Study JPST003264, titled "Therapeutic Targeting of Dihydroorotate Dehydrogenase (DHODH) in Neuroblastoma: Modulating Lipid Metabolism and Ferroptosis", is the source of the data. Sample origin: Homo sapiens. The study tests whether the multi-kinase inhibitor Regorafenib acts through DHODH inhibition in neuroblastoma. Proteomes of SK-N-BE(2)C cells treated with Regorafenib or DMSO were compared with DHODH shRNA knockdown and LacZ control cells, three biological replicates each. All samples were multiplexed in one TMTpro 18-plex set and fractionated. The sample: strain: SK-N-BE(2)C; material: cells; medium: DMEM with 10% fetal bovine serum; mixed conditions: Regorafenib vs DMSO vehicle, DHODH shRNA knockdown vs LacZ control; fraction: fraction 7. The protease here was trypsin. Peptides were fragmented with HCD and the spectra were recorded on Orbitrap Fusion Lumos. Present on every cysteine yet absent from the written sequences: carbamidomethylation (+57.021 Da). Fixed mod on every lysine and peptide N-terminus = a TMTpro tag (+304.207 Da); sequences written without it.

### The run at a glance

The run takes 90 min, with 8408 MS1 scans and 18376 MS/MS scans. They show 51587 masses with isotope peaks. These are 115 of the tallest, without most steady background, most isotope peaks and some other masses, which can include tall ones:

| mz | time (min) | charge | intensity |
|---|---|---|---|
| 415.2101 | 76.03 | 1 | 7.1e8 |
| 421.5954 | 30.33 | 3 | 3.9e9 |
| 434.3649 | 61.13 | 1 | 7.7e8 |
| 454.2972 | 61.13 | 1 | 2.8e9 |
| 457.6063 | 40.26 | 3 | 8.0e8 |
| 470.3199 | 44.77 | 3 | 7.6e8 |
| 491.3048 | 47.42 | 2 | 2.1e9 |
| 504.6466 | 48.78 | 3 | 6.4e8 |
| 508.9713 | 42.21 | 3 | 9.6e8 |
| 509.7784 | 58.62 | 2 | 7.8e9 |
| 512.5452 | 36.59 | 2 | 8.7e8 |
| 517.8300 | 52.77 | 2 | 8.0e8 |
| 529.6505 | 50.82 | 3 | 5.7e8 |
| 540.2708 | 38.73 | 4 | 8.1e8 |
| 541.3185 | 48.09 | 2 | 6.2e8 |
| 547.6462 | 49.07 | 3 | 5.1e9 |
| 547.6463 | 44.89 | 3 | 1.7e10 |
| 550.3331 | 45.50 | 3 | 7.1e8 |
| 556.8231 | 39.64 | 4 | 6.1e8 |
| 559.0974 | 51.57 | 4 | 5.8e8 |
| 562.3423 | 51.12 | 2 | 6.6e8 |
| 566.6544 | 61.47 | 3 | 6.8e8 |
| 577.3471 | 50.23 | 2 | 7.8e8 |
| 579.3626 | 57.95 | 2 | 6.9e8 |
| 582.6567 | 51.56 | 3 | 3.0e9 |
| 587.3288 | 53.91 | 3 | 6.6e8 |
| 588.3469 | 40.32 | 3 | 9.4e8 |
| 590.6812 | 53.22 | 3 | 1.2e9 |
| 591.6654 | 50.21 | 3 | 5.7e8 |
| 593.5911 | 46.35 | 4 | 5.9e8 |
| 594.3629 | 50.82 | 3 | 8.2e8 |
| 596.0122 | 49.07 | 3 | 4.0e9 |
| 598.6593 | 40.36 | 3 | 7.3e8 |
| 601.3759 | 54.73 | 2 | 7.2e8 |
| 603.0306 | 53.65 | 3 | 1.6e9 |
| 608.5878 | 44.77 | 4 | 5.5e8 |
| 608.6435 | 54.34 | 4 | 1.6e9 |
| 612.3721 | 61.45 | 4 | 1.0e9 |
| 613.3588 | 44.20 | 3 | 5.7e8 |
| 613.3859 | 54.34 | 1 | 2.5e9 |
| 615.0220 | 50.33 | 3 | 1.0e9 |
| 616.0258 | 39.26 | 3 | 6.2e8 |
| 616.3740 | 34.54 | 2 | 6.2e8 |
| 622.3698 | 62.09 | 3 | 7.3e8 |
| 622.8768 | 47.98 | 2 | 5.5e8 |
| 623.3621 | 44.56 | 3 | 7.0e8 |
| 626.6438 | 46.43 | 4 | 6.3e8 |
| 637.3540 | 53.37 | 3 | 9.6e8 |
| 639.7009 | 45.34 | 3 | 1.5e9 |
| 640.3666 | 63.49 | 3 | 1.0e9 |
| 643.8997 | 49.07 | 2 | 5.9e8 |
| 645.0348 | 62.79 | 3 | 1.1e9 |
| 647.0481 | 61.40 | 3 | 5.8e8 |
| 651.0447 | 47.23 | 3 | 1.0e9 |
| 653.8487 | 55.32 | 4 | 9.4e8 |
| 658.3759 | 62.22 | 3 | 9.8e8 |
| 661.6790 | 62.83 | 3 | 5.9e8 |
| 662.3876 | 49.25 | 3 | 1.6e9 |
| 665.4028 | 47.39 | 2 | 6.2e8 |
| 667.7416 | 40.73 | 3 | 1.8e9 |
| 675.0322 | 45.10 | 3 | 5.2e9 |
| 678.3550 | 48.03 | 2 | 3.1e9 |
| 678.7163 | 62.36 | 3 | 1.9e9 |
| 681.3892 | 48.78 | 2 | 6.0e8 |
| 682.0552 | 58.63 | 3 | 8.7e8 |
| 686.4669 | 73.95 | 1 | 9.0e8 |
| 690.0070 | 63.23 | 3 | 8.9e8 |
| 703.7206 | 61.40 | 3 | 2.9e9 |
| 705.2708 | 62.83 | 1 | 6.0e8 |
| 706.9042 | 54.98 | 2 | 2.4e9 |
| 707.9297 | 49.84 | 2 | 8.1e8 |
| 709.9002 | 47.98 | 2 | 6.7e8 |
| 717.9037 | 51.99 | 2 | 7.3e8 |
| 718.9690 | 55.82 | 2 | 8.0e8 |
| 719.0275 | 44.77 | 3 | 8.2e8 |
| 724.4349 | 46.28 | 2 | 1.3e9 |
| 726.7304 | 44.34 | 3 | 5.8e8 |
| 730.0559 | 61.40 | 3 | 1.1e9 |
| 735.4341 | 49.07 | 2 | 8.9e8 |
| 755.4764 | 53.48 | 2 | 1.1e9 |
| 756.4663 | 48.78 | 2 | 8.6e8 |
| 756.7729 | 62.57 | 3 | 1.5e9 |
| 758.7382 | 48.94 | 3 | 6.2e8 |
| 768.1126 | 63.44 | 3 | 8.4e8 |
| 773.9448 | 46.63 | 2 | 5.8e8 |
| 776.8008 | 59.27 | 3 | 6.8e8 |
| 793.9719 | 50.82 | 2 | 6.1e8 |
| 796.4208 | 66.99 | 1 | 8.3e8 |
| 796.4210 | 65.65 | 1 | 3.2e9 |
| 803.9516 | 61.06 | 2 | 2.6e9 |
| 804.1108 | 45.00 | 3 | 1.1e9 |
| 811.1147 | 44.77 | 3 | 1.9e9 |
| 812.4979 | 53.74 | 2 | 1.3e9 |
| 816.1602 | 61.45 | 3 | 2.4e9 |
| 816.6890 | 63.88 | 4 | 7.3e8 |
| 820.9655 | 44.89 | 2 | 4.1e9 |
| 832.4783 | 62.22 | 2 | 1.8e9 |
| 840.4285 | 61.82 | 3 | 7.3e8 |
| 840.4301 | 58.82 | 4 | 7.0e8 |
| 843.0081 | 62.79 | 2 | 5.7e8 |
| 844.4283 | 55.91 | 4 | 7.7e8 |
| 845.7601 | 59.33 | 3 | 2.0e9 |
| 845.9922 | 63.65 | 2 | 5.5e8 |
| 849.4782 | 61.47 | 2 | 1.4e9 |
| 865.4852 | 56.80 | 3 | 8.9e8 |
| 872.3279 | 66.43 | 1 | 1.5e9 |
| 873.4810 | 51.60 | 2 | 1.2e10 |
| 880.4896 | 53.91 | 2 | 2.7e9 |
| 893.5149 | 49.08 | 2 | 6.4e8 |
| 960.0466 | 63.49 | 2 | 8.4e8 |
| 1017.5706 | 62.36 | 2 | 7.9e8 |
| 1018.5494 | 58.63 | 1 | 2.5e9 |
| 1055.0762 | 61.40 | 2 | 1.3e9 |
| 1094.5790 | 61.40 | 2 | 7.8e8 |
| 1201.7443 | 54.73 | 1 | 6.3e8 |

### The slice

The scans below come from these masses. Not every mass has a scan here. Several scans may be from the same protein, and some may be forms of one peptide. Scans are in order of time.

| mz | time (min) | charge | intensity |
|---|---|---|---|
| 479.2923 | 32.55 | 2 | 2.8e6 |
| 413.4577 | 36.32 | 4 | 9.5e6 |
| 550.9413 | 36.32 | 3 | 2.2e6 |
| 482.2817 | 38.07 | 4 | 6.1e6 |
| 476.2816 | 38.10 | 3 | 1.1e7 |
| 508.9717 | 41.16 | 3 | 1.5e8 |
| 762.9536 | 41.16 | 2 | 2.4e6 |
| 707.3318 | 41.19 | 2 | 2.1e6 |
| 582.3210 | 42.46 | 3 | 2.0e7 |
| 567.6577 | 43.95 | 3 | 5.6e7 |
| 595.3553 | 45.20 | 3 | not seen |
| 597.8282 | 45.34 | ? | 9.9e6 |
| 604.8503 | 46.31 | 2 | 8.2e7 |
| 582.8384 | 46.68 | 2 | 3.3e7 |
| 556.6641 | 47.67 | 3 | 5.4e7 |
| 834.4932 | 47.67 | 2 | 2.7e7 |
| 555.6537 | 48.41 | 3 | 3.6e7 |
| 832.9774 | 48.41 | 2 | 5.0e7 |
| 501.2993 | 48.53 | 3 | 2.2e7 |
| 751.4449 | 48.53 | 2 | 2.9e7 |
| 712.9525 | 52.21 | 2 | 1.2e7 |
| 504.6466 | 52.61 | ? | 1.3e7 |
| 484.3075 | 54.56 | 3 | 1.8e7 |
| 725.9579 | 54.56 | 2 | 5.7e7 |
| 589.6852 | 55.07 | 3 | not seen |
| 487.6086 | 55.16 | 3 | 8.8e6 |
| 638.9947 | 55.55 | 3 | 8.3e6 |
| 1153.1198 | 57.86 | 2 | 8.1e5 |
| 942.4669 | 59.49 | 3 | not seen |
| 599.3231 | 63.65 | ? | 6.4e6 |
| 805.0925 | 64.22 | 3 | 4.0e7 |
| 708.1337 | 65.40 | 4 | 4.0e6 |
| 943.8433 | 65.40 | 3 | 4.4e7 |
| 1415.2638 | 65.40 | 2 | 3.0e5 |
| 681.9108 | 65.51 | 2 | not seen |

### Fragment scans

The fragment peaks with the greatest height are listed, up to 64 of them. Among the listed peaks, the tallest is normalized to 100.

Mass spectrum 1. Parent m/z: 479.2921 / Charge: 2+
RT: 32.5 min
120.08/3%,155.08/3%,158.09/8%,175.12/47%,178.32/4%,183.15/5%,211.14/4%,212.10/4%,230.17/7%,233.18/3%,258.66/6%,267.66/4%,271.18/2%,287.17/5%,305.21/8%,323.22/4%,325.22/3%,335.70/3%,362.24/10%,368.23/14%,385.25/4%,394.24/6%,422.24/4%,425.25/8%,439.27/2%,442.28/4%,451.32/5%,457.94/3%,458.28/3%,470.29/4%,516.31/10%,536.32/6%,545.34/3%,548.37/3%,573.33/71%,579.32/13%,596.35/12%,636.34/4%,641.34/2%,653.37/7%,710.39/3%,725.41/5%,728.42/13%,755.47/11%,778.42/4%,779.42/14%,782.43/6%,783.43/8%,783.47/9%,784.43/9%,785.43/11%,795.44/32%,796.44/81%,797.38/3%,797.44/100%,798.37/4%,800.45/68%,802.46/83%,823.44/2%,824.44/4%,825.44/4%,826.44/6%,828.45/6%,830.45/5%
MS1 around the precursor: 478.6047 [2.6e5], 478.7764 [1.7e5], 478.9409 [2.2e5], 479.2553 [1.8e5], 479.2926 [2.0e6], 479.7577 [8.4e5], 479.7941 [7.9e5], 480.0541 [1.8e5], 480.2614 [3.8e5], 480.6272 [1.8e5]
Interpretation: GPGGPLR
Posterior probability: 90%
Matched peaks:
175.12  y1
385.25  y3
442.28  y4
596.35  y6
362.24  b1
516.31  b3
573.33  b4
783.47  b6
158.09  y1-NH3
271.18  y2-NH3
368.23  y3-NH3
425.25  y4-NH3
579.32  y6-NH3
545.34  a4
755.47  a6
470.29  precursor-H2O 2+
212.10  PGG internal
422.24  PGGPL internal
305.21  intact tag

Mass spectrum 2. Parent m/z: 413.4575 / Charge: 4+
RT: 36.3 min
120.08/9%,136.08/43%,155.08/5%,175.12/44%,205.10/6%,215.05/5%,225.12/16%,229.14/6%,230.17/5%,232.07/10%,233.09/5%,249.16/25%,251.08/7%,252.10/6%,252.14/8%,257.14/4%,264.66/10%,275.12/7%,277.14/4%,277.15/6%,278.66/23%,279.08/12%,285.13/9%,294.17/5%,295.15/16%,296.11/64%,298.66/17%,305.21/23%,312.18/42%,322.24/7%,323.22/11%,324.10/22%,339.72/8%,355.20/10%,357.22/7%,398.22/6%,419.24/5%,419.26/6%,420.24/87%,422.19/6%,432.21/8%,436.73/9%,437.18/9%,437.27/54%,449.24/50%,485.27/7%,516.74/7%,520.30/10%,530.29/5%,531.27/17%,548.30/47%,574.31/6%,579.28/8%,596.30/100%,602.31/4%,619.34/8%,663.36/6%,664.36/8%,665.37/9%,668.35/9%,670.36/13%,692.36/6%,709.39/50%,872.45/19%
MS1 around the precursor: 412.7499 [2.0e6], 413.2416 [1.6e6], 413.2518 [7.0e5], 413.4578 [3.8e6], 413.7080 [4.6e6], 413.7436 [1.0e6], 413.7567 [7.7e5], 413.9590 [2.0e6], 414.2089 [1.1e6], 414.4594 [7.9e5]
Interpretation: DQACYIFHHR
Posterior probability: 99%
Matched peaks:
175.12  y1
312.18  y2
449.24  y3
225.12  y3 2+
596.30  y4
298.66  y4 2+
709.39  y5
355.20  y5 2+
872.45  y6
436.73  y6 2+
516.74  y7 2+
420.24  b1
548.30  b2
619.34  b3
294.17  y2-H2O
295.15  y2-NH3
432.21  y3-NH3
579.28  y4-NH3
692.36  y5-NH3
530.29  b2-H2O
531.27  b2-NH3
602.31  b3-NH3
520.30  a2
232.07  AC internal
249.16  YI-CO internal
257.14  FH-CO internal
275.12  HH internal
277.15  YI internal
285.13  FH internal
296.11  CY-CO internal
324.10  CY internal
398.22  IFH internal
422.19  FHH internal
437.18  CYI internal
120.08  immonium F
136.08  immonium Y
305.21  intact tag

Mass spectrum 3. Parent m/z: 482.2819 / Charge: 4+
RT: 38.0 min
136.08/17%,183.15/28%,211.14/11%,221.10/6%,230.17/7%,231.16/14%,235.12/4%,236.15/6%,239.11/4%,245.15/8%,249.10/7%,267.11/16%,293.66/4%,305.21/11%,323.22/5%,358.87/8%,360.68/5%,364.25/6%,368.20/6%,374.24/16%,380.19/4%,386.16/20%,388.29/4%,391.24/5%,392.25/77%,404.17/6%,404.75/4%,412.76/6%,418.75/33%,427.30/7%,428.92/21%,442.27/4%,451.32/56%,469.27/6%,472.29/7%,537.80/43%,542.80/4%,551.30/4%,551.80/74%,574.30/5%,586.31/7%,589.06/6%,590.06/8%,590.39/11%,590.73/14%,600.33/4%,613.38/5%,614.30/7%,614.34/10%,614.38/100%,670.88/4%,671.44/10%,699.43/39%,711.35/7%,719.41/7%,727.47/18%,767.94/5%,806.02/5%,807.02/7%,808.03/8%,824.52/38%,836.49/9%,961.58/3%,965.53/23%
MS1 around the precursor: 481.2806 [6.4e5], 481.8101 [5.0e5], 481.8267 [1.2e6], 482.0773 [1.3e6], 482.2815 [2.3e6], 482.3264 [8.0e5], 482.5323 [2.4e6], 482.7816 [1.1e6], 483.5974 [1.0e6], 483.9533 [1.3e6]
Interpretation: SPPLHEHPLYK
Posterior probability: 99%
Matched peaks:
451.32  y1
614.38  y2
727.47  y3
824.52  y4
412.76  y4 2+
961.58  y5
614.34  y7 2+
670.88  y8 2+
719.41  y9 2+
767.94  y10 2+
392.25  b1
699.43  b4
836.49  b5
418.75  b5 2+
965.53  b6
551.80  b7 2+
368.20  b7 3+
600.33  b8 2+
542.80  b7-H2O 2+
364.25  a1
671.44  a4
183.15  PL-CO internal
211.14  PL internal
235.12  HP internal
239.11  HE-CO internal
249.10  HE-H2O internal
267.11  HE internal
380.19  LHE internal
386.16  HEH-H2O internal
404.17  HEH internal
574.30  PPLHE internal
614.30  PLHEH internal
711.35  PPLHEH internal
136.08  immonium Y
305.21  intact tag

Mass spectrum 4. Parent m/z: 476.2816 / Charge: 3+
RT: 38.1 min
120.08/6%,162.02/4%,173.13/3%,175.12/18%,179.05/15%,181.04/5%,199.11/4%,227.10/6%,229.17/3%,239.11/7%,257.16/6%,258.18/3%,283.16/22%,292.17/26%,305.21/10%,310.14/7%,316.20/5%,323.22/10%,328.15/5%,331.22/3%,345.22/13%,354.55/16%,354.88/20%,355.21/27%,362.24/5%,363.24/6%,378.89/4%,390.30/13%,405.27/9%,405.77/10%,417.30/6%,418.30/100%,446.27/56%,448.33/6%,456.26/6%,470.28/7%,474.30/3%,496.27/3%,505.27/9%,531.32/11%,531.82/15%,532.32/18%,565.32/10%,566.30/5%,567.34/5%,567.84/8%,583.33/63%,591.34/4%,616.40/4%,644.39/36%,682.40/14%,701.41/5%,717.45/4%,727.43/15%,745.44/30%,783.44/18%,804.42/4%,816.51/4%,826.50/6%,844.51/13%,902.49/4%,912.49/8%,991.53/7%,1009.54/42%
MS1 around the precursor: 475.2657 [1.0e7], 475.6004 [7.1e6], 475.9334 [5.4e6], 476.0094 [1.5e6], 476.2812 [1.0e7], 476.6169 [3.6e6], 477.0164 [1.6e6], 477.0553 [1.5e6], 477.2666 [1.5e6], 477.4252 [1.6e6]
Interpretation: LPETVHTAVR
Posterior probability: 99%
Matched peaks:
175.12  y1
345.22  y3
446.27  y4
583.33  y5
292.17  y5 2+
682.40  y6
783.44  y7
912.49  y8
1009.54  y9
505.27  y9 2+
418.30  b1
644.39  b3
745.44  b4
844.51  b5
257.16  y2-NH3
565.32  y5-H2O
566.30  y5-NH3
283.16  y5-H2O 2+
991.53  y9-H2O
496.27  y9-H2O 2+
727.43  b4-H2O
826.50  b5-H2O
390.30  a1
616.40  a3
717.45  a4
816.51  a5
470.28  precursor-H2O 3+
199.11  PE-CO internal
227.10  PE internal
239.11  HT internal
310.14  PET-H2O internal
328.15  PET internal
305.21  intact tag

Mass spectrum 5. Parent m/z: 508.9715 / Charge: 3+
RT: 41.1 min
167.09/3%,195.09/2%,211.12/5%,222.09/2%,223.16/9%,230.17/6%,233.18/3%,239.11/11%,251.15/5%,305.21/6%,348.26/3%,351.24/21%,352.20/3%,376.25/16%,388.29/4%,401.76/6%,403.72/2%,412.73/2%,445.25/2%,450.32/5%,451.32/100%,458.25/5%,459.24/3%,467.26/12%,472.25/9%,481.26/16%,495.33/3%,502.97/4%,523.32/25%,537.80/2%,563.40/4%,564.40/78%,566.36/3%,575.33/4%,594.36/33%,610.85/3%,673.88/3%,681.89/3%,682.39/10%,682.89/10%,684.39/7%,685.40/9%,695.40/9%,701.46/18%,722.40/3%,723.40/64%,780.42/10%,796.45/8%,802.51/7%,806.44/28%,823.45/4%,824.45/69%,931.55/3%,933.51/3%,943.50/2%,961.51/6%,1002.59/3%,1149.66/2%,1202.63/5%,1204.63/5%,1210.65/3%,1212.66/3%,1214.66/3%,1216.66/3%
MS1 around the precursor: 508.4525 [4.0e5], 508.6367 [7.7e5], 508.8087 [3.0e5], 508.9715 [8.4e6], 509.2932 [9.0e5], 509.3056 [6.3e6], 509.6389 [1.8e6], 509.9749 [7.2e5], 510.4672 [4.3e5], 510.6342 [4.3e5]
Interpretation: AFAETHIK
Posterior probability: 99%
Matched peaks:
451.32  y1
564.40  y2
701.46  y3
351.24  y3 2+
802.51  y4
401.76  y4 2+
931.55  y5
1002.59  y6
1149.66  y7
575.33  y7 2+
376.25  b1
523.32  b2
594.36  b3
723.40  b4
824.45  b5
961.51  b6
481.26  b6 2+
537.80  b7 2+
806.44  b5-H2O
943.50  b6-H2O
472.25  b6-H2O 2+
348.26  a1
495.33  a2
566.36  a3
695.40  a4
796.45  a5
933.51  a6
502.97  precursor-H2O 3+
211.12  TH-CO internal
223.16  HI-CO internal
239.11  TH internal
251.15  HI internal
352.20  THI internal
305.21  intact tag

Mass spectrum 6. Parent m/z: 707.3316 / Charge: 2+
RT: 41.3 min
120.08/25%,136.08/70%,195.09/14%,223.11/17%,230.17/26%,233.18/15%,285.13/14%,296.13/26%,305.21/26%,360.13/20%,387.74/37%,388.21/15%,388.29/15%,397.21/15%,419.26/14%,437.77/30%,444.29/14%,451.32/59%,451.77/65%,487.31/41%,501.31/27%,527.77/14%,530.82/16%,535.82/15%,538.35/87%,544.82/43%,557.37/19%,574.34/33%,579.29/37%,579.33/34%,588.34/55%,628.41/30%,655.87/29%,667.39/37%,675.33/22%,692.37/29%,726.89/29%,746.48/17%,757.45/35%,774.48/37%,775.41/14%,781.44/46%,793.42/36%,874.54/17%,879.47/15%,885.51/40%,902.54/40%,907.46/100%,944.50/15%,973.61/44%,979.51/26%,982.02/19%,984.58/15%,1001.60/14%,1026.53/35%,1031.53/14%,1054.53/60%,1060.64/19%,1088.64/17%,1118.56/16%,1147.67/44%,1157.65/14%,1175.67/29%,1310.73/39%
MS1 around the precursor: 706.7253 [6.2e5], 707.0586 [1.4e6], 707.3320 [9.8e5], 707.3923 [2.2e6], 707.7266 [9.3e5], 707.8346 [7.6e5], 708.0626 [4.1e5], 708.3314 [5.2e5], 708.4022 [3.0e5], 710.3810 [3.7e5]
Interpretation: NCLTNFHGM[+15.9949]
Posterior probability: 85%
Other contenders: NCLTNFH[+15.9949]GM 15%
Matched peaks for the leading candidate:
360.13  y3
419.26  b1
579.29  b2
692.37  b3
793.42  b4
907.46  b5
1054.53  b6
296.13  y3-CH4SO
775.41  b4-H2O
879.47  a5
1026.53  a6
675.33  precursor-CH4SO 2+
120.08  immonium F
305.21  intact tag

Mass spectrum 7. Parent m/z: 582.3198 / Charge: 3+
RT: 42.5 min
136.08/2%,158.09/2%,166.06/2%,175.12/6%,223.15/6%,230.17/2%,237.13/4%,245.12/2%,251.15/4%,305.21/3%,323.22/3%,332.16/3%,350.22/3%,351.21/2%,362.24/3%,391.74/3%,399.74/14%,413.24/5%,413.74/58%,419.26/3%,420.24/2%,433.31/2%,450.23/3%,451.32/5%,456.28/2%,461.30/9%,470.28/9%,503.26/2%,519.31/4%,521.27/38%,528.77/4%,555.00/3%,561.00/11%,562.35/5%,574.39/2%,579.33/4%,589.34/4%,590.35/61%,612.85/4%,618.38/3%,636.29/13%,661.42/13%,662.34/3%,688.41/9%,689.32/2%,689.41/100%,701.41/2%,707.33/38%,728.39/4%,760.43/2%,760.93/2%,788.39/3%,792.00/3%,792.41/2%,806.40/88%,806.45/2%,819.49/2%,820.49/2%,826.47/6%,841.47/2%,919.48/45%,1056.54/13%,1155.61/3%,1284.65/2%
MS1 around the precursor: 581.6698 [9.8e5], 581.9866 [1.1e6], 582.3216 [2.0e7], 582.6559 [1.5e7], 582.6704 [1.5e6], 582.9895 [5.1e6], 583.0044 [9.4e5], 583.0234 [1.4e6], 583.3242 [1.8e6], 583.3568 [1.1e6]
Interpretation: GVEVHIVADATSSR
Posterior probability: 99%
Matched peaks:
175.12  y1
450.23  y4
521.27  y5
636.29  y6
707.33  y7
806.40  y8
919.48  y9
1056.54  y10
528.77  y10 2+
1155.61  y11
1284.65  y12
362.24  b1
461.30  b2
590.35  b3
689.41  b4
826.47  b5
413.74  b5 2+
470.28  b6 2+
612.85  b9 2+
158.09  y1-NH3
245.12  y2-NH3
332.16  y3-NH3
503.26  y5-H2O
689.32  y7-H2O
788.39  y8-H2O
433.31  a2
562.35  a3
661.42  a4
223.15  HI-CO internal
237.13  VH internal
251.15  HI internal
350.22  VHI internal
305.21  intact tag

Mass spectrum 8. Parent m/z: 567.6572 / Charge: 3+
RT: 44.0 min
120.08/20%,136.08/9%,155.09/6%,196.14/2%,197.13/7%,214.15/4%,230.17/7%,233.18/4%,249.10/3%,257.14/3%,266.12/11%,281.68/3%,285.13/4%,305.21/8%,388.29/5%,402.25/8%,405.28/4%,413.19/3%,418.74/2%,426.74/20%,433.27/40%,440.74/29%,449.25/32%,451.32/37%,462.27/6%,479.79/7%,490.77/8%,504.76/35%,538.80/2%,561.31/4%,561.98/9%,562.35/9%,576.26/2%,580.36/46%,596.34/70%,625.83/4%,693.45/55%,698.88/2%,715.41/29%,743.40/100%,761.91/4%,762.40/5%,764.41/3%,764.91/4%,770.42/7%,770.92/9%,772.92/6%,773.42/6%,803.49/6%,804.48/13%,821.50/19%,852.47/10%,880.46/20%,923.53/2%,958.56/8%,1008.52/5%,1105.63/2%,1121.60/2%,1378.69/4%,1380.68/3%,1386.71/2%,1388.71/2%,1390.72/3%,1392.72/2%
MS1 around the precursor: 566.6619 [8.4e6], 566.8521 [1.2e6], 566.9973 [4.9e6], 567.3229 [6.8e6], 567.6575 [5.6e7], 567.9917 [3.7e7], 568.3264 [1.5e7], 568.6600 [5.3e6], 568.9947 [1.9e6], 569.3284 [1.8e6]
Interpretation: QYFHQLEK
Posterior probability: 99%
Matched peaks:
451.32  y1
580.36  y2
693.45  y3
821.50  y4
958.56  y5
479.79  y5 2+
1105.63  y6
433.27  b1
596.34  b2
743.40  b3
880.46  b4
440.74  b4 2+
1008.52  b5
504.76  b5 2+
1121.60  b6
561.31  b6 2+
625.83  b7 2+
562.35  y2-H2O
281.68  y2-H2O 2+
803.49  y4-H2O
804.48  y4-NH3
402.25  y4-H2O 2+
405.28  a1
715.41  a3
852.47  a4
561.98  precursor-NH3 3+
257.14  FH-CO internal
266.12  HQ internal
285.13  FH internal
413.19  FHQ internal
576.26  YFHQ internal
120.08  immonium F
136.08  immonium Y
305.21  intact tag

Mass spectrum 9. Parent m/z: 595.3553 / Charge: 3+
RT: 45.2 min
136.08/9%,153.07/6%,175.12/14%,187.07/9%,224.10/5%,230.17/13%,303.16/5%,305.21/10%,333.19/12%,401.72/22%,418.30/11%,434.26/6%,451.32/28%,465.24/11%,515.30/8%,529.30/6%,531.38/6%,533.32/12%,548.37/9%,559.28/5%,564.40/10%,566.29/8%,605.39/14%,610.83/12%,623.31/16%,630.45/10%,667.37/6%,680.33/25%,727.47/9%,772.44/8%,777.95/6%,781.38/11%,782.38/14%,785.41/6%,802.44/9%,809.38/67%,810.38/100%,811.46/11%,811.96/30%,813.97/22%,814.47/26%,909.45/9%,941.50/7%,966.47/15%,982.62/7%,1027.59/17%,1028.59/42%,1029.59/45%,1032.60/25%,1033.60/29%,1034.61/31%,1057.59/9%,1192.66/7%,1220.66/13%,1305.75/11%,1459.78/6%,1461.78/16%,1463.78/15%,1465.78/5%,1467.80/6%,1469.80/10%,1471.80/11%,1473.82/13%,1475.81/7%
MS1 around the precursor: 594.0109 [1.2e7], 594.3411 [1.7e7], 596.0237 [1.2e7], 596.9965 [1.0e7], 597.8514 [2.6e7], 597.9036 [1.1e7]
Interpretation: ERPDVGVYIK
Posterior probability: 99%
Matched peaks:
451.32  y1
564.40  y2
727.47  y3
982.62  y6
434.26  b1
802.44  b4
401.72  b4 2+
1057.59  b7
529.30  b7 2+
1220.66  b8
610.83  b8 2+
667.37  b9 2+
785.41  b4-NH3
941.50  b6-NH3
1192.66  a8
136.08  immonium Y
305.21  intact tag

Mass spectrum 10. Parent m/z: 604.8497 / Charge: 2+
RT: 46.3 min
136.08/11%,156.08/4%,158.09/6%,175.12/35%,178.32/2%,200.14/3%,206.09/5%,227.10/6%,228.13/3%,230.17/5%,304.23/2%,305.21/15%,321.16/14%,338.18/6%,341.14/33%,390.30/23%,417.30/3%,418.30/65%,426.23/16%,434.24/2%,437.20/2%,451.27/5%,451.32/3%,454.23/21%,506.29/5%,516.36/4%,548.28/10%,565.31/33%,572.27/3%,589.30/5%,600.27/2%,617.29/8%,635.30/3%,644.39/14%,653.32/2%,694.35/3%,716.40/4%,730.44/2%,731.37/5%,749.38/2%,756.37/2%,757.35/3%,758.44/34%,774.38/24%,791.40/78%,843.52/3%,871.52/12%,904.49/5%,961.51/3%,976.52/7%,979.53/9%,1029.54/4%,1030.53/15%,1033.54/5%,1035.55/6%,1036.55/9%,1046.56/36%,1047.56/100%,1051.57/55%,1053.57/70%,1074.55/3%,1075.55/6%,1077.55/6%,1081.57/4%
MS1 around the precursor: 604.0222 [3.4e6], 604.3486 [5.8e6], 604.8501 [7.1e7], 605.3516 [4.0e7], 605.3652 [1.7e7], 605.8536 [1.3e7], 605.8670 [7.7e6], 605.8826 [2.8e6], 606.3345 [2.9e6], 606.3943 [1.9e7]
Interpretation: IPENIYR
Posterior probability: 99%
Matched peaks:
175.12  y1
338.18  y2
451.27  y3
565.31  y4
694.35  y5
791.40  y6
418.30  b1
644.39  b3
758.44  b4
871.52  b5
158.09  y1-NH3
321.16  y2-NH3
434.24  y3-NH3
548.28  y4-NH3
774.38  y6-NH3
390.30  a1
730.44  a4
843.52  a5
200.14  NI-CO internal
227.10  PE internal
228.13  NI internal
341.14  PEN internal
454.23  PENI internal
617.29  PENIY internal
136.08  immonium Y
305.21  intact tag

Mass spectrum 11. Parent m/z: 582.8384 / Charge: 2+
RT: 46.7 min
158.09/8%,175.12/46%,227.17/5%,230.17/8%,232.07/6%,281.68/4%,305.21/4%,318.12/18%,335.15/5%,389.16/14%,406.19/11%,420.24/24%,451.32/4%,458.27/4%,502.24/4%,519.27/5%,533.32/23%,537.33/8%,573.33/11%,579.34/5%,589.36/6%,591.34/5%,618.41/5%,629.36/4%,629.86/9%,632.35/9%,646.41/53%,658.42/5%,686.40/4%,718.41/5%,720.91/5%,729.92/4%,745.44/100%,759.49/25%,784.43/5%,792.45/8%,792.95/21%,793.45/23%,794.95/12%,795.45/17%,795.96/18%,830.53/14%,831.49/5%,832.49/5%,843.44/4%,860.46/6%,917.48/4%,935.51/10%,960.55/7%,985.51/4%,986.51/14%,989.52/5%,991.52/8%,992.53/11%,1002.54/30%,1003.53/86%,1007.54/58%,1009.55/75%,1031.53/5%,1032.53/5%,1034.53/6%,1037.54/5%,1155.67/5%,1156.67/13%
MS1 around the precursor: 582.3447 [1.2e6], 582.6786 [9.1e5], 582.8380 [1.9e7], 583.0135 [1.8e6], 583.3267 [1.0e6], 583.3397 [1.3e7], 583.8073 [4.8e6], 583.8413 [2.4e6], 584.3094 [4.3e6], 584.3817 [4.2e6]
Interpretation: DILIACR
Posterior probability: 99%
Matched peaks:
175.12  y1
335.15  y2
406.19  y3
519.27  y4
632.35  y5
745.44  y6
420.24  b1
533.32  b2
646.41  b3
759.49  b4
830.53  b5
158.09  y1-NH3
318.12  y2-NH3
389.16  y3-NH3
502.24  y4-NH3
618.41  a3
305.21  intact tag

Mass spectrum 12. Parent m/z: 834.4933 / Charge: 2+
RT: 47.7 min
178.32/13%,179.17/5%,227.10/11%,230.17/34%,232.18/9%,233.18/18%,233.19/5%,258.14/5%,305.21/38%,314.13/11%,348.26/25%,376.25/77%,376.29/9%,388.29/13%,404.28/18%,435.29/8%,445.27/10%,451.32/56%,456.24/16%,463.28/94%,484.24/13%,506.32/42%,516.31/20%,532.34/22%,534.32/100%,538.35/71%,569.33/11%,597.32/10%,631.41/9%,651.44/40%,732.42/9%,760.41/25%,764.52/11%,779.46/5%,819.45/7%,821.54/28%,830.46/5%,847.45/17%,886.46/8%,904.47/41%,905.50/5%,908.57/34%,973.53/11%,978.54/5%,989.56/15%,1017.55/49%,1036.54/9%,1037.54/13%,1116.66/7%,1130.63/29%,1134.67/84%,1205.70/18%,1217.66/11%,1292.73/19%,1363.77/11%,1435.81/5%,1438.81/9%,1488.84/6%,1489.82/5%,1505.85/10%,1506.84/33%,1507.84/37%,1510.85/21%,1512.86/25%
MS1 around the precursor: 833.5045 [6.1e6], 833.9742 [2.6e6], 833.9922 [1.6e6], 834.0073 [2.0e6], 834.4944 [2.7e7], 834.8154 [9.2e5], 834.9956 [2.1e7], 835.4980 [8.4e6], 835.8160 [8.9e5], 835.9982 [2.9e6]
Interpretation: ASAPESGLLSK
Posterior probability: 99%
Matched peaks:
451.32  y1
538.35  y2
651.44  y3
764.52  y4
821.54  y5
908.57  y6
1134.67  y8
1205.70  y9
1292.73  y10
376.25  b1
463.28  b2
534.32  b3
760.41  b5
847.45  b6
904.47  b7
1017.55  b8
1130.63  b9
1217.66  b10
1116.66  y8-H2O
445.27  b2-H2O
516.31  b3-H2O
886.46  b7-H2O
348.26  a1
435.29  a2
506.32  a3
732.42  a5
819.45  a6
989.56  a8
227.10  PE internal
258.14  SGL internal
314.13  PES internal
484.24  PESGL internal
597.32  PESGLL internal
305.21  intact tag

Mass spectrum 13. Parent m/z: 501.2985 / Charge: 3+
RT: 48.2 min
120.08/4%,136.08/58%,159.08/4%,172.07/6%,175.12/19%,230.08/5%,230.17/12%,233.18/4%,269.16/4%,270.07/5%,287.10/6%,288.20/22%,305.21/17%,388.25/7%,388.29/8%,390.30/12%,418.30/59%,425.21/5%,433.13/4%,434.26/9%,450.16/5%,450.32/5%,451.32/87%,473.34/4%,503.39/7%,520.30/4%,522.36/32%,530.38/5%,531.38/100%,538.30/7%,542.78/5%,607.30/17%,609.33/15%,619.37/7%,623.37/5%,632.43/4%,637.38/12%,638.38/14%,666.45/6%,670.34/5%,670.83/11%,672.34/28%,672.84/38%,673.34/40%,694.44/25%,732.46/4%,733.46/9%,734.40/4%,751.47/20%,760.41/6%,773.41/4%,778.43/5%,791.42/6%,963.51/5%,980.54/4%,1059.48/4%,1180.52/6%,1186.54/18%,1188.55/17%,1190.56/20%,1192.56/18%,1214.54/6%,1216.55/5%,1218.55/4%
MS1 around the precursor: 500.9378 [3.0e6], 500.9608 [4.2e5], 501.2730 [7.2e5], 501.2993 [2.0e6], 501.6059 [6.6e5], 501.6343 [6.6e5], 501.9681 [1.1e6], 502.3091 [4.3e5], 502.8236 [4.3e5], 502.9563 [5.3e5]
Interpretation: LLYGNDAK
Posterior probability: 99%
Matched peaks:
451.32  y1
522.36  y2
637.38  y3
418.30  b1
531.38  b2
694.44  b3
751.47  b4
980.54  b6
619.37  y3-H2O
734.40  y4-NH3
791.42  y5-NH3
733.46  b4-H2O
963.51  b6-NH3
390.30  a1
503.39  a2
666.45  a3
172.07  GN internal
230.08  ND internal
287.10  GND internal
450.16  YGND internal
136.08  immonium Y
305.21  intact tag

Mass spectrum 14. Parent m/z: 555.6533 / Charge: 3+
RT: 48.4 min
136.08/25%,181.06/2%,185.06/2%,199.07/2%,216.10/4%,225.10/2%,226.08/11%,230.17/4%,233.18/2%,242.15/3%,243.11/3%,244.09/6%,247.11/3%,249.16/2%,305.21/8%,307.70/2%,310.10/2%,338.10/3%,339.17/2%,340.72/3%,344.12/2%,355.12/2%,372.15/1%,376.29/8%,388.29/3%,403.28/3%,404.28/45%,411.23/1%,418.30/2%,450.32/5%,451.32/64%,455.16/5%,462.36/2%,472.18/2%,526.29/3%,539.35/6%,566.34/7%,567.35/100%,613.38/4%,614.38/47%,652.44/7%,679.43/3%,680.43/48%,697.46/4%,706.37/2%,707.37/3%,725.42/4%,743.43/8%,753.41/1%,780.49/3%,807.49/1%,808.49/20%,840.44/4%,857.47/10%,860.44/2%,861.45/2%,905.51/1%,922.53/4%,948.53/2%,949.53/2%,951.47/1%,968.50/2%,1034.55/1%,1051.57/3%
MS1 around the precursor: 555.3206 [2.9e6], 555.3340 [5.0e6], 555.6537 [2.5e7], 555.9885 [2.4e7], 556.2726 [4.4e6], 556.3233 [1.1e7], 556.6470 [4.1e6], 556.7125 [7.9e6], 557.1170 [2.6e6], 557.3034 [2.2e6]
Interpretation: VYLQNEYK
Posterior probability: 99%
Matched peaks:
451.32  y1
614.38  y2
307.70  y2 2+
743.43  y3
857.47  y4
404.28  b1
567.35  b2
680.43  b3
808.49  b4
922.53  b5
1051.57  b6
725.42  y3-H2O
840.44  y4-NH3
968.50  y5-NH3
905.51  b5-NH3
1034.55  b6-NH3
376.29  a1
539.35  a2
652.44  a3
780.49  a4
216.10  NE-CO internal
226.08  NE-H2O internal
242.15  LQ internal
243.11  QN internal
244.09  NE internal
372.15  QNE internal
136.08  immonium Y
305.21  intact tag

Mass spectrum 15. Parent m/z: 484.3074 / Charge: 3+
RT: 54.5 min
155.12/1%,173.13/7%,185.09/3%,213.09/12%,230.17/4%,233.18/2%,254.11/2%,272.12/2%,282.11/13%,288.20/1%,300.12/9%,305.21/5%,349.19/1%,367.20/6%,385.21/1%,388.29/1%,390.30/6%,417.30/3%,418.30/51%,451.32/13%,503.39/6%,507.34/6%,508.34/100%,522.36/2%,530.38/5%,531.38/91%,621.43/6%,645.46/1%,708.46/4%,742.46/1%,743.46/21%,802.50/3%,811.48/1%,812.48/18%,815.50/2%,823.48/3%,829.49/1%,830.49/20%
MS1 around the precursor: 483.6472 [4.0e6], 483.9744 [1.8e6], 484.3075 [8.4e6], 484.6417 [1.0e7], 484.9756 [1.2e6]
Interpretation: LIPDSIGK
Posterior probability: 99%
Matched peaks:
451.32  y1
508.34  y2
621.43  y3
708.46  y4
823.48  y5
418.30  b1
531.38  b2
743.46  b4
830.49  b5
812.48  b5-H2O
390.30  a1
503.39  a2
802.50  a5
185.09  PD-CO internal
213.09  PD internal
282.11  PDS-H2O internal
300.12  PDS internal
305.21  intact tag

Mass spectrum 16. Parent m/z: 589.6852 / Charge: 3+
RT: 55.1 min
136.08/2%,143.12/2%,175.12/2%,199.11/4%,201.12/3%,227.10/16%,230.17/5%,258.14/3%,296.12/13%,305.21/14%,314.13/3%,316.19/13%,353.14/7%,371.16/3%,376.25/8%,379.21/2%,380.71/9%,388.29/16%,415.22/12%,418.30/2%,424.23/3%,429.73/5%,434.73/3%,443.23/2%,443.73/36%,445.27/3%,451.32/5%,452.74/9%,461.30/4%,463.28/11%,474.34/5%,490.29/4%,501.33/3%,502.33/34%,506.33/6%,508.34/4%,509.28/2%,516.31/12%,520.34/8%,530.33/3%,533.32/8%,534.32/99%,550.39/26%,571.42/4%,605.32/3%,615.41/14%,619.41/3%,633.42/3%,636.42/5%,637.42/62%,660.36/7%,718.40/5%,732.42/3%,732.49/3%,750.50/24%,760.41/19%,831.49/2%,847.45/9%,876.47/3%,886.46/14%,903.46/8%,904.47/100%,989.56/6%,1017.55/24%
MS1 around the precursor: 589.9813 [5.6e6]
Compared with scan 12, the neutral mass is about 99.06 Da heavier. Shared peaks include that scan's b1, b2, b3, b5, b6, b7 and b8. Moved by the same mass: scan 12's y1 to 550.39 (y2 here), y2 to 637.42 (y3 here), y3 to 750.50 (y4 here).
Interpretation: ASAPESGLLSKV
Posterior probability: 99%
Matched peaks:
550.39  y2
637.42  y3
750.50  y4
376.25  b1
463.28  b2
534.32  b3
760.41  b5
847.45  b6
904.47  b7
1017.55  b8
619.41  y3-H2O
732.49  y4-H2O
445.27  b2-H2O
516.31  b3-H2O
886.46  b7-H2O
506.33  a3
732.42  a5
876.47  a7
989.56  a8
199.11  PE-CO internal
201.12  LS internal
227.10  PE internal
258.14  SGL internal
296.12  PES-H2O internal
314.13  PES internal
371.16  PESG internal
502.33  SK-H2O internal
520.34  SK internal
615.41  LSK-H2O internal
633.42  LSK internal
305.21  intact tag

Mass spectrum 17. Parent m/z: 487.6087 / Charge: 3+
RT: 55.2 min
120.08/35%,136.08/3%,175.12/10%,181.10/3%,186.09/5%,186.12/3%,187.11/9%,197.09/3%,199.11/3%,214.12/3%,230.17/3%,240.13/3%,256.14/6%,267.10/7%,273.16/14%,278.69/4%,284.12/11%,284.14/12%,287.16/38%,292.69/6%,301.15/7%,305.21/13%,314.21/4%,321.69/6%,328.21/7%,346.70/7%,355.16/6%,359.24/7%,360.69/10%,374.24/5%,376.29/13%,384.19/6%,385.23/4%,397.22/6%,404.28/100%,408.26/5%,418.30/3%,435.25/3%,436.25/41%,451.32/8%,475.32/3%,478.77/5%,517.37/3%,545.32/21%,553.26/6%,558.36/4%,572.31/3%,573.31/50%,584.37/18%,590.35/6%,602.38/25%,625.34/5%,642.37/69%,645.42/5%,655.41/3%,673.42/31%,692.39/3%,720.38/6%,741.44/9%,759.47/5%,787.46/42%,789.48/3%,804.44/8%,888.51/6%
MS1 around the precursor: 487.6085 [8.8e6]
Interpretation: MHFVPWLAR
Posterior probability: 99%
Matched peaks:
175.12  y1
359.24  y3
545.32  y4
273.16  y4 2+
642.37  y5
321.69  y5 2+
741.44  y6
888.51  y7
436.25  b1
573.31  b2
287.16  b2 2+
720.38  b3
360.69  b3 2+
625.34  y5-NH3
408.26  a1
692.39  a3
256.14  PW-CO internal
284.14  PW internal
397.22  PWL internal
120.08  immonium F
305.21  intact tag

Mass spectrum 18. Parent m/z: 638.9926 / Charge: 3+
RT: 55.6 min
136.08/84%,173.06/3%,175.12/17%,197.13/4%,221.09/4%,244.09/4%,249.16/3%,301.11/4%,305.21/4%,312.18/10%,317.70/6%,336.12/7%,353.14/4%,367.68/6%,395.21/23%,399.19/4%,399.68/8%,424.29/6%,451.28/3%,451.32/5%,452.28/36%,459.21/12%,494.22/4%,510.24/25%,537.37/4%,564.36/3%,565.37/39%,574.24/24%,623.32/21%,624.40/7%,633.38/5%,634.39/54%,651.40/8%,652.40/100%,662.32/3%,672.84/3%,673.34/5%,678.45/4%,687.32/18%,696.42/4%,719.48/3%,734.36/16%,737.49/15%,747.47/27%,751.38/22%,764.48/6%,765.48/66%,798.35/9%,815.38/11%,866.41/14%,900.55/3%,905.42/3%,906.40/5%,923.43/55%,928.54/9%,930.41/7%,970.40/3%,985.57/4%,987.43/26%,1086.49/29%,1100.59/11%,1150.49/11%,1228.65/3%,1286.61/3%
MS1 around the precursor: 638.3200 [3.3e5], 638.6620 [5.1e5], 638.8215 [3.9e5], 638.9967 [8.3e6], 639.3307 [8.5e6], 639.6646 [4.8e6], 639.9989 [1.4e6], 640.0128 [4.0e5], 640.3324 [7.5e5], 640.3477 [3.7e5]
Interpretation: FLSLYGDQIDM[+15.9949]HR
Posterior probability: 99%
Matched peaks:
175.12  y1
312.18  y2
459.21  y3
574.24  y4
687.32  y5
815.38  y6
930.41  y7
987.43  y8
494.22  y8 2+
1150.49  y9
452.28  b1
565.37  b2
652.40  b3
765.48  b4
928.54  b5
985.57  b6
1100.59  b7
1228.65  b8
395.21  y3-CH4SO
510.24  y4-CH4SO
623.32  y5-CH4SO
751.38  y6-CH4SO
798.35  y6-NH3
399.19  y6-H2O 2+
399.68  y6-NH3 2+
866.41  y7-CH4SO
923.43  y8-CH4SO
970.40  y8-NH3
1086.49  y9-CH4SO
1286.61  y11-CH4SO
634.39  b3-H2O
747.47  b4-H2O
424.29  a1
537.37  a2
624.40  a3
737.49  a4
900.55  a5
173.06  GD internal
221.09  YG internal
244.09  DQ internal
301.11  GDQ internal
336.12  YGD internal
136.08  immonium Y
305.21  intact tag

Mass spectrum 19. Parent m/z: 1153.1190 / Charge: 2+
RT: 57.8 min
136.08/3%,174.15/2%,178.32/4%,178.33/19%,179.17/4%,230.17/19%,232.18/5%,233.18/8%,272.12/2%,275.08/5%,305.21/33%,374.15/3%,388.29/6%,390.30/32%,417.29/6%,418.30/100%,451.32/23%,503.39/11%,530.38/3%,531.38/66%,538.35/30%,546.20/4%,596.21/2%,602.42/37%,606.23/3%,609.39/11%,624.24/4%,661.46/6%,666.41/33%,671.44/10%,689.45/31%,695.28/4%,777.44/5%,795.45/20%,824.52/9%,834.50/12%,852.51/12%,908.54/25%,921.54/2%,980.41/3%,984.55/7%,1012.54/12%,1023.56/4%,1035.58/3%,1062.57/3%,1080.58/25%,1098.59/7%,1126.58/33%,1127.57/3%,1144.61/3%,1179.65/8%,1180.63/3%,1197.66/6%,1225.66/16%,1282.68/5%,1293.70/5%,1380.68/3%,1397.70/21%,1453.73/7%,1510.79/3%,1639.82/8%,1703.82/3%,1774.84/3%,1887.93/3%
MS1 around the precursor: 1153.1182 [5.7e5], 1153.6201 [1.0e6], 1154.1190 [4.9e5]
Interpretation: LIASYCNVGDIEGASK
Posterior probability: 99%
Matched peaks:
451.32  y1
538.35  y2
609.39  y3
666.41  y4
795.45  y5
908.54  y6
1023.56  y7
1080.58  y8
1179.65  y9
1293.70  y10
1453.73  y11
1703.82  y13
1774.84  y14
1887.93  y15
418.30  b1
531.38  b2
602.42  b3
689.45  b4
852.51  b5
1012.54  b6
1126.58  b7
1225.66  b8
1282.68  b9
1397.70  b10
1510.79  b11
1639.82  b12
777.44  y5-H2O
1062.57  y8-H2O
671.44  b4-H2O
834.50  b5-H2O
1380.68  b10-NH3
390.30  a1
503.39  a2
661.46  a4
824.52  a5
984.55  a6
1098.59  a7
1197.66  a8
1144.61  precursor-NH3 2+
272.12  VGD internal
275.08  CN internal
374.15  CNV internal
136.08  immonium Y
305.21  intact tag

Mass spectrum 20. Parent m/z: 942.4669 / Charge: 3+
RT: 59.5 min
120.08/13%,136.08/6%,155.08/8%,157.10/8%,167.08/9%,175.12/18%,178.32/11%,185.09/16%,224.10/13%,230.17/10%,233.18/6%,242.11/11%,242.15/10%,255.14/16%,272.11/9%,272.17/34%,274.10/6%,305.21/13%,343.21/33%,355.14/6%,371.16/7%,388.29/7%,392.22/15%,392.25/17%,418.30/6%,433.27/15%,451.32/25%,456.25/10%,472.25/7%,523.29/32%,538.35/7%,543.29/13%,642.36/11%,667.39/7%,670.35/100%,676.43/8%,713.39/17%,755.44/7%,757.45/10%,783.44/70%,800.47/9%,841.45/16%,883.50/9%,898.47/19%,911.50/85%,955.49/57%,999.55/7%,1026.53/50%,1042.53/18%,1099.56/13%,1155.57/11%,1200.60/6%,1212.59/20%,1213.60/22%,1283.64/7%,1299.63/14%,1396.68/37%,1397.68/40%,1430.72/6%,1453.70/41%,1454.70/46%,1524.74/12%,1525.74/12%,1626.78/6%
Interpretation: SMFLQMGTTAGPSGEAGGGAGLAEAPR
Posterior probability: 99%
Matched peaks:
175.12  y1
272.17  y2
343.21  y3
472.25  y4
543.29  y5
713.39  y7
841.45  y9
898.47  y10
955.49  y11
1026.53  y12
1155.57  y13
1212.59  y14
1299.63  y15
1396.68  y16
1453.70  y17
1524.74  y18
392.25  b1
523.29  b2
670.35  b3
783.44  b4
911.50  b5
1042.53  b6
1099.56  b7
1200.60  b8
255.14  y2-NH3
1283.64  b9-H2O
642.36  a3
755.44  a4
883.50  a5
155.08  GP internal
157.10  PS-CO internal
167.08  PS-H2O internal
185.09  PS internal
224.10  GPS-H2O internal
242.11  GPS internal
242.15  LQ internal
274.10  SGE internal
371.16  PSGE internal
120.08  immonium F
305.21  intact tag
1213.60  y14 isotope
1397.68  y16 isotope
1454.70  y17 isotope
1525.74  y18 isotope

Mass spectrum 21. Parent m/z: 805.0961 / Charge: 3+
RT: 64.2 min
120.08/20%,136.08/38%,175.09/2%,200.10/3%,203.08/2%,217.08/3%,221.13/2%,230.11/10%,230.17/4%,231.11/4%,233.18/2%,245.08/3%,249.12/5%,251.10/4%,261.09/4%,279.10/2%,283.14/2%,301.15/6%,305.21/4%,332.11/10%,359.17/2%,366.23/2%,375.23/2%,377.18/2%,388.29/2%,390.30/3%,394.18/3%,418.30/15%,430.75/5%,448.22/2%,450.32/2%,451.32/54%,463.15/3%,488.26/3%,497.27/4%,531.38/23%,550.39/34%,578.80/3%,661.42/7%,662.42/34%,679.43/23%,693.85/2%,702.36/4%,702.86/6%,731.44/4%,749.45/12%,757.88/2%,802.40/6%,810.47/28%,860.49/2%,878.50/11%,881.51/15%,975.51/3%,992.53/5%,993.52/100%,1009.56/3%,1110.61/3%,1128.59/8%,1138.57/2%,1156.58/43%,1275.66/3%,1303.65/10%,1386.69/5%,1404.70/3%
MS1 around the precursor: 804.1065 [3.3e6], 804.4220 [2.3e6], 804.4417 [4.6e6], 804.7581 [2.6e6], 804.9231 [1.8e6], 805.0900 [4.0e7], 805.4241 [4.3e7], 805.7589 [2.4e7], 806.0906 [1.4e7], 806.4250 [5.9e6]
Interpretation: LLMSEDYFTQAMEVK
Posterior probability: 90%
Matched peaks:
451.32  y1
550.39  y2
679.43  y3
810.47  y4
881.51  y5
1009.56  y6
1110.61  y7
418.30  b1
531.38  b2
662.42  b3
749.45  b4
878.50  b5
993.52  b6
1156.58  b7
1303.65  b8
1404.70  b9
661.42  y3-H2O
702.36  y9-NH3 2+
731.44  b4-H2O
860.49  b5-H2O
975.51  b6-H2O
1138.57  b7-H2O
1386.69  b9-H2O
390.30  a1
1128.59  a7
1275.66  a8
175.09  AM-CO internal
200.10  QA internal
203.08  AM internal
217.08  SE internal
221.13  FT-CO internal
230.11  TQ internal
231.11  FT-H2O internal
245.08  ED internal
249.12  FT internal
251.10  DY-CO internal
261.09  ME internal
279.10  DY internal
301.15  TQA internal
332.11  SED internal
359.17  FTQ-H2O internal
377.18  FTQ internal
448.22  FTQA internal
463.15  MSED internal
120.08  immonium F
136.08  immonium Y
305.21  intact tag
702.86  y9-NH3 2+ isotope

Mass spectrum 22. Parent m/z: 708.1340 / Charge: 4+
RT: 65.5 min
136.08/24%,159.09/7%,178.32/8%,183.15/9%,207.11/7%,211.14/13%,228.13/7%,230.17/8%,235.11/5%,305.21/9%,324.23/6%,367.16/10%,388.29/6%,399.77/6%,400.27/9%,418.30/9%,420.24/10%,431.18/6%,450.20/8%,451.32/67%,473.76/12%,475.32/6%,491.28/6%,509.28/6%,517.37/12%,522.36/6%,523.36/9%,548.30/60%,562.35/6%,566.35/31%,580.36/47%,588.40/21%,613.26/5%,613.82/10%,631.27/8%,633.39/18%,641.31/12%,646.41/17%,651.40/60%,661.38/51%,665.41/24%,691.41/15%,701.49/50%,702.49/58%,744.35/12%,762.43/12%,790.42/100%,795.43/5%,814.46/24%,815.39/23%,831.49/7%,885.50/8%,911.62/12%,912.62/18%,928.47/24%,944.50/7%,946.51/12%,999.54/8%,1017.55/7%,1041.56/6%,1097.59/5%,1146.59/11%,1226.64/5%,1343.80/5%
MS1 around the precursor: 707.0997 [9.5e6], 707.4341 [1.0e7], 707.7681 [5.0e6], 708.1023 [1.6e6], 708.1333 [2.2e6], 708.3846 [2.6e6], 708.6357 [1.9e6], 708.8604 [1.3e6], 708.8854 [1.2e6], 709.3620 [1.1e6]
Interpretation: DAGIEPGPDTYLALLNAYAEK
Posterior probability: 99%
Matched peaks:
451.32  y1
580.36  y2
651.40  y3
814.46  y4
885.50  y5
999.54  y6
420.24  b1
491.28  b2
548.30  b3
661.38  b4
790.42  b5
944.50  b7
1041.56  b8
562.35  y2-H2O
633.39  y3-H2O
762.43  a5
207.11  AY-CO internal
228.13  LN internal
235.11  AY internal
367.16  PGPD internal
631.27  PGPDTY internal
136.08  immonium Y
305.21  intact tag

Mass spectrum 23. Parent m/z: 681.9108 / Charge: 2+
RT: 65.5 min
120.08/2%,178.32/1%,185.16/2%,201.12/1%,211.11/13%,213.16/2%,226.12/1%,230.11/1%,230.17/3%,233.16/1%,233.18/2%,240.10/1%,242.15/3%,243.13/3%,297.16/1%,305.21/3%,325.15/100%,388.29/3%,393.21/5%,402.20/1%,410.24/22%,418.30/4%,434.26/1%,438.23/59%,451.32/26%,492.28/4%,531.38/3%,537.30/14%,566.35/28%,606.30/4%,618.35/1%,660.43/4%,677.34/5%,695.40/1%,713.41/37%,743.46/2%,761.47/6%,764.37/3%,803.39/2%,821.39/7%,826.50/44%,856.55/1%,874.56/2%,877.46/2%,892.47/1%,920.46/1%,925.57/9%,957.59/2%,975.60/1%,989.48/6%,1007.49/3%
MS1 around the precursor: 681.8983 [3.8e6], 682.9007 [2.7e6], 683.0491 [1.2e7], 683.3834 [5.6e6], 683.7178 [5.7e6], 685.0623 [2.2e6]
Interpretation: IIETLTQQL
Posterior probability: 85%
Matched peaks:
418.30  b1
531.38  b2
660.43  b3
761.47  b4
874.56  b5
975.60  b6
242.15  y2-H2O
243.13  y2-NH3
743.46  b4-H2O
856.55  b5-H2O
957.59  b6-H2O
305.21  intact tag

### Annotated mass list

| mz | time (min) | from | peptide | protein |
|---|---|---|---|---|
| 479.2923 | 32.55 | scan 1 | GPGGPLR | PPP1R9B |
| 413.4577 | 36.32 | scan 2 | DQACYIFHHR | MRPL37 |
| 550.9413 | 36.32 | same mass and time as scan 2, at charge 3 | DQACYIFHHR | MRPL37 |
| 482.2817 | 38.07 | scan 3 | SPPLHEHPLYK | MRPL37 |
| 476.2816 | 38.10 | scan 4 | LPETVHTAVR | TNPO3 |
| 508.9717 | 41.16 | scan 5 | AFAETHIK | LRPPRC |
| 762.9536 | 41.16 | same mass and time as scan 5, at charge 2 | AFAETHIK | LRPPRC |
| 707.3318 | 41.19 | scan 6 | NCLTNFHGM[+15.9949] (site uncertain) | RPS3A |
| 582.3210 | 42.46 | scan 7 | GVEVHIVADATSSR | ISOC1 |
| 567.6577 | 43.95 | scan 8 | QYFHQLEK | LRPPRC |
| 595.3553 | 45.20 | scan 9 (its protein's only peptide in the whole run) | ERPDVGVYIK | KIF3A (rests on one peptide) |
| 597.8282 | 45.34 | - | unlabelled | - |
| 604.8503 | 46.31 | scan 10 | IPENIYR | LRPPRC |
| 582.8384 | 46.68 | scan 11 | DILIACR | LRPPRC |
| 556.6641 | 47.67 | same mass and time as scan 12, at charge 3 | ASAPESGLLSK | ISOC1 |
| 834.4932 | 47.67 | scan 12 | ASAPESGLLSK | ISOC1 |
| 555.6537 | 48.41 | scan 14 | VYLQNEYK | LRPPRC |
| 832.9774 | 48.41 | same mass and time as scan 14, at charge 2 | VYLQNEYK | LRPPRC |
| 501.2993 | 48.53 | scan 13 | LLYGNDAK | MRPL37 |
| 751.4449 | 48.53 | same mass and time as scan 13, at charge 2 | LLYGNDAK | MRPL37 |
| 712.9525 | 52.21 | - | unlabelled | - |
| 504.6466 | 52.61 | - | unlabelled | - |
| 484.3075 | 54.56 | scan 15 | LIPDSIGK | RPS3A |
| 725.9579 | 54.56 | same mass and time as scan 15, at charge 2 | LIPDSIGK | RPS3A |
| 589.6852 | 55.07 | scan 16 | ASAPESGLLSKV | ISOC1 |
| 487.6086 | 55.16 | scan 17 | MHFVPWLAR | MRPL37 |
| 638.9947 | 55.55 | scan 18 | FLSLYGDQIDM[+15.9949]HR | ISOC1 |
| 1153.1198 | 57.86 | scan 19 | LIASYCNVGDIEGASK | LRPPRC |
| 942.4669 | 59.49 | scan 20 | SMFLQMGTTAGPSGEAGGGAGLAEAPR | PPP1R9B |
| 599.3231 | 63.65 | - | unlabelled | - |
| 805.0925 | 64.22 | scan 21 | LLMSEDYFTQAMEVK | LRPPRC |
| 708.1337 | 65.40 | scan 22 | DAGIEPGPDTYLALLNAYAEK | LRPPRC |
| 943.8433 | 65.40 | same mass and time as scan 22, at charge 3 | DAGIEPGPDTYLALLNAYAEK | LRPPRC |
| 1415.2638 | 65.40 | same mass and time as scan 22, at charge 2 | DAGIEPGPDTYLALLNAYAEK | LRPPRC |
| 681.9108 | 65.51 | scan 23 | IIETLTQQL | PFDN2 |

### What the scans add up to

- Scans 1 and 20: 2 peptides of Neurabin-2 (PPP1R9B, Q96SB3). These scans cover residues 8-14 and 59-85 of its 817 residues.
- Scans 2, 3, 13 and 17: 4 peptides of Large ribosomal subunit protein mL37 (MRPL37, Q9BZE1). These scans cover residues 64-72, 90-110 and 327-334 of its 423 residues.
- Scans 5, 8, 10, 11, 14, 19, 21 and 22: 8 peptides of Leucine-rich PPR motif-containing protein, mitochondrial (LRPPRC, P42704). These scans cover residues 171-178, 203-218, 260-280, 606-613, 618-624, 1038-1044 and 1076-1098 of its 1394 residues.
- Scans 6 and 15: 2 peptides of Small ribosomal subunit protein eS1 (RPS3A, P61247). These scans cover residues 95-103 and 188-195 of its 264 residues.
- Scans 7, 12, 16 and 18: 4 peptides of Isochorismatase domain-containing protein 1 (ISOC1, Q96CN7). These scans cover residues 54-66, 227-240 and 287-298 of its 298 residues.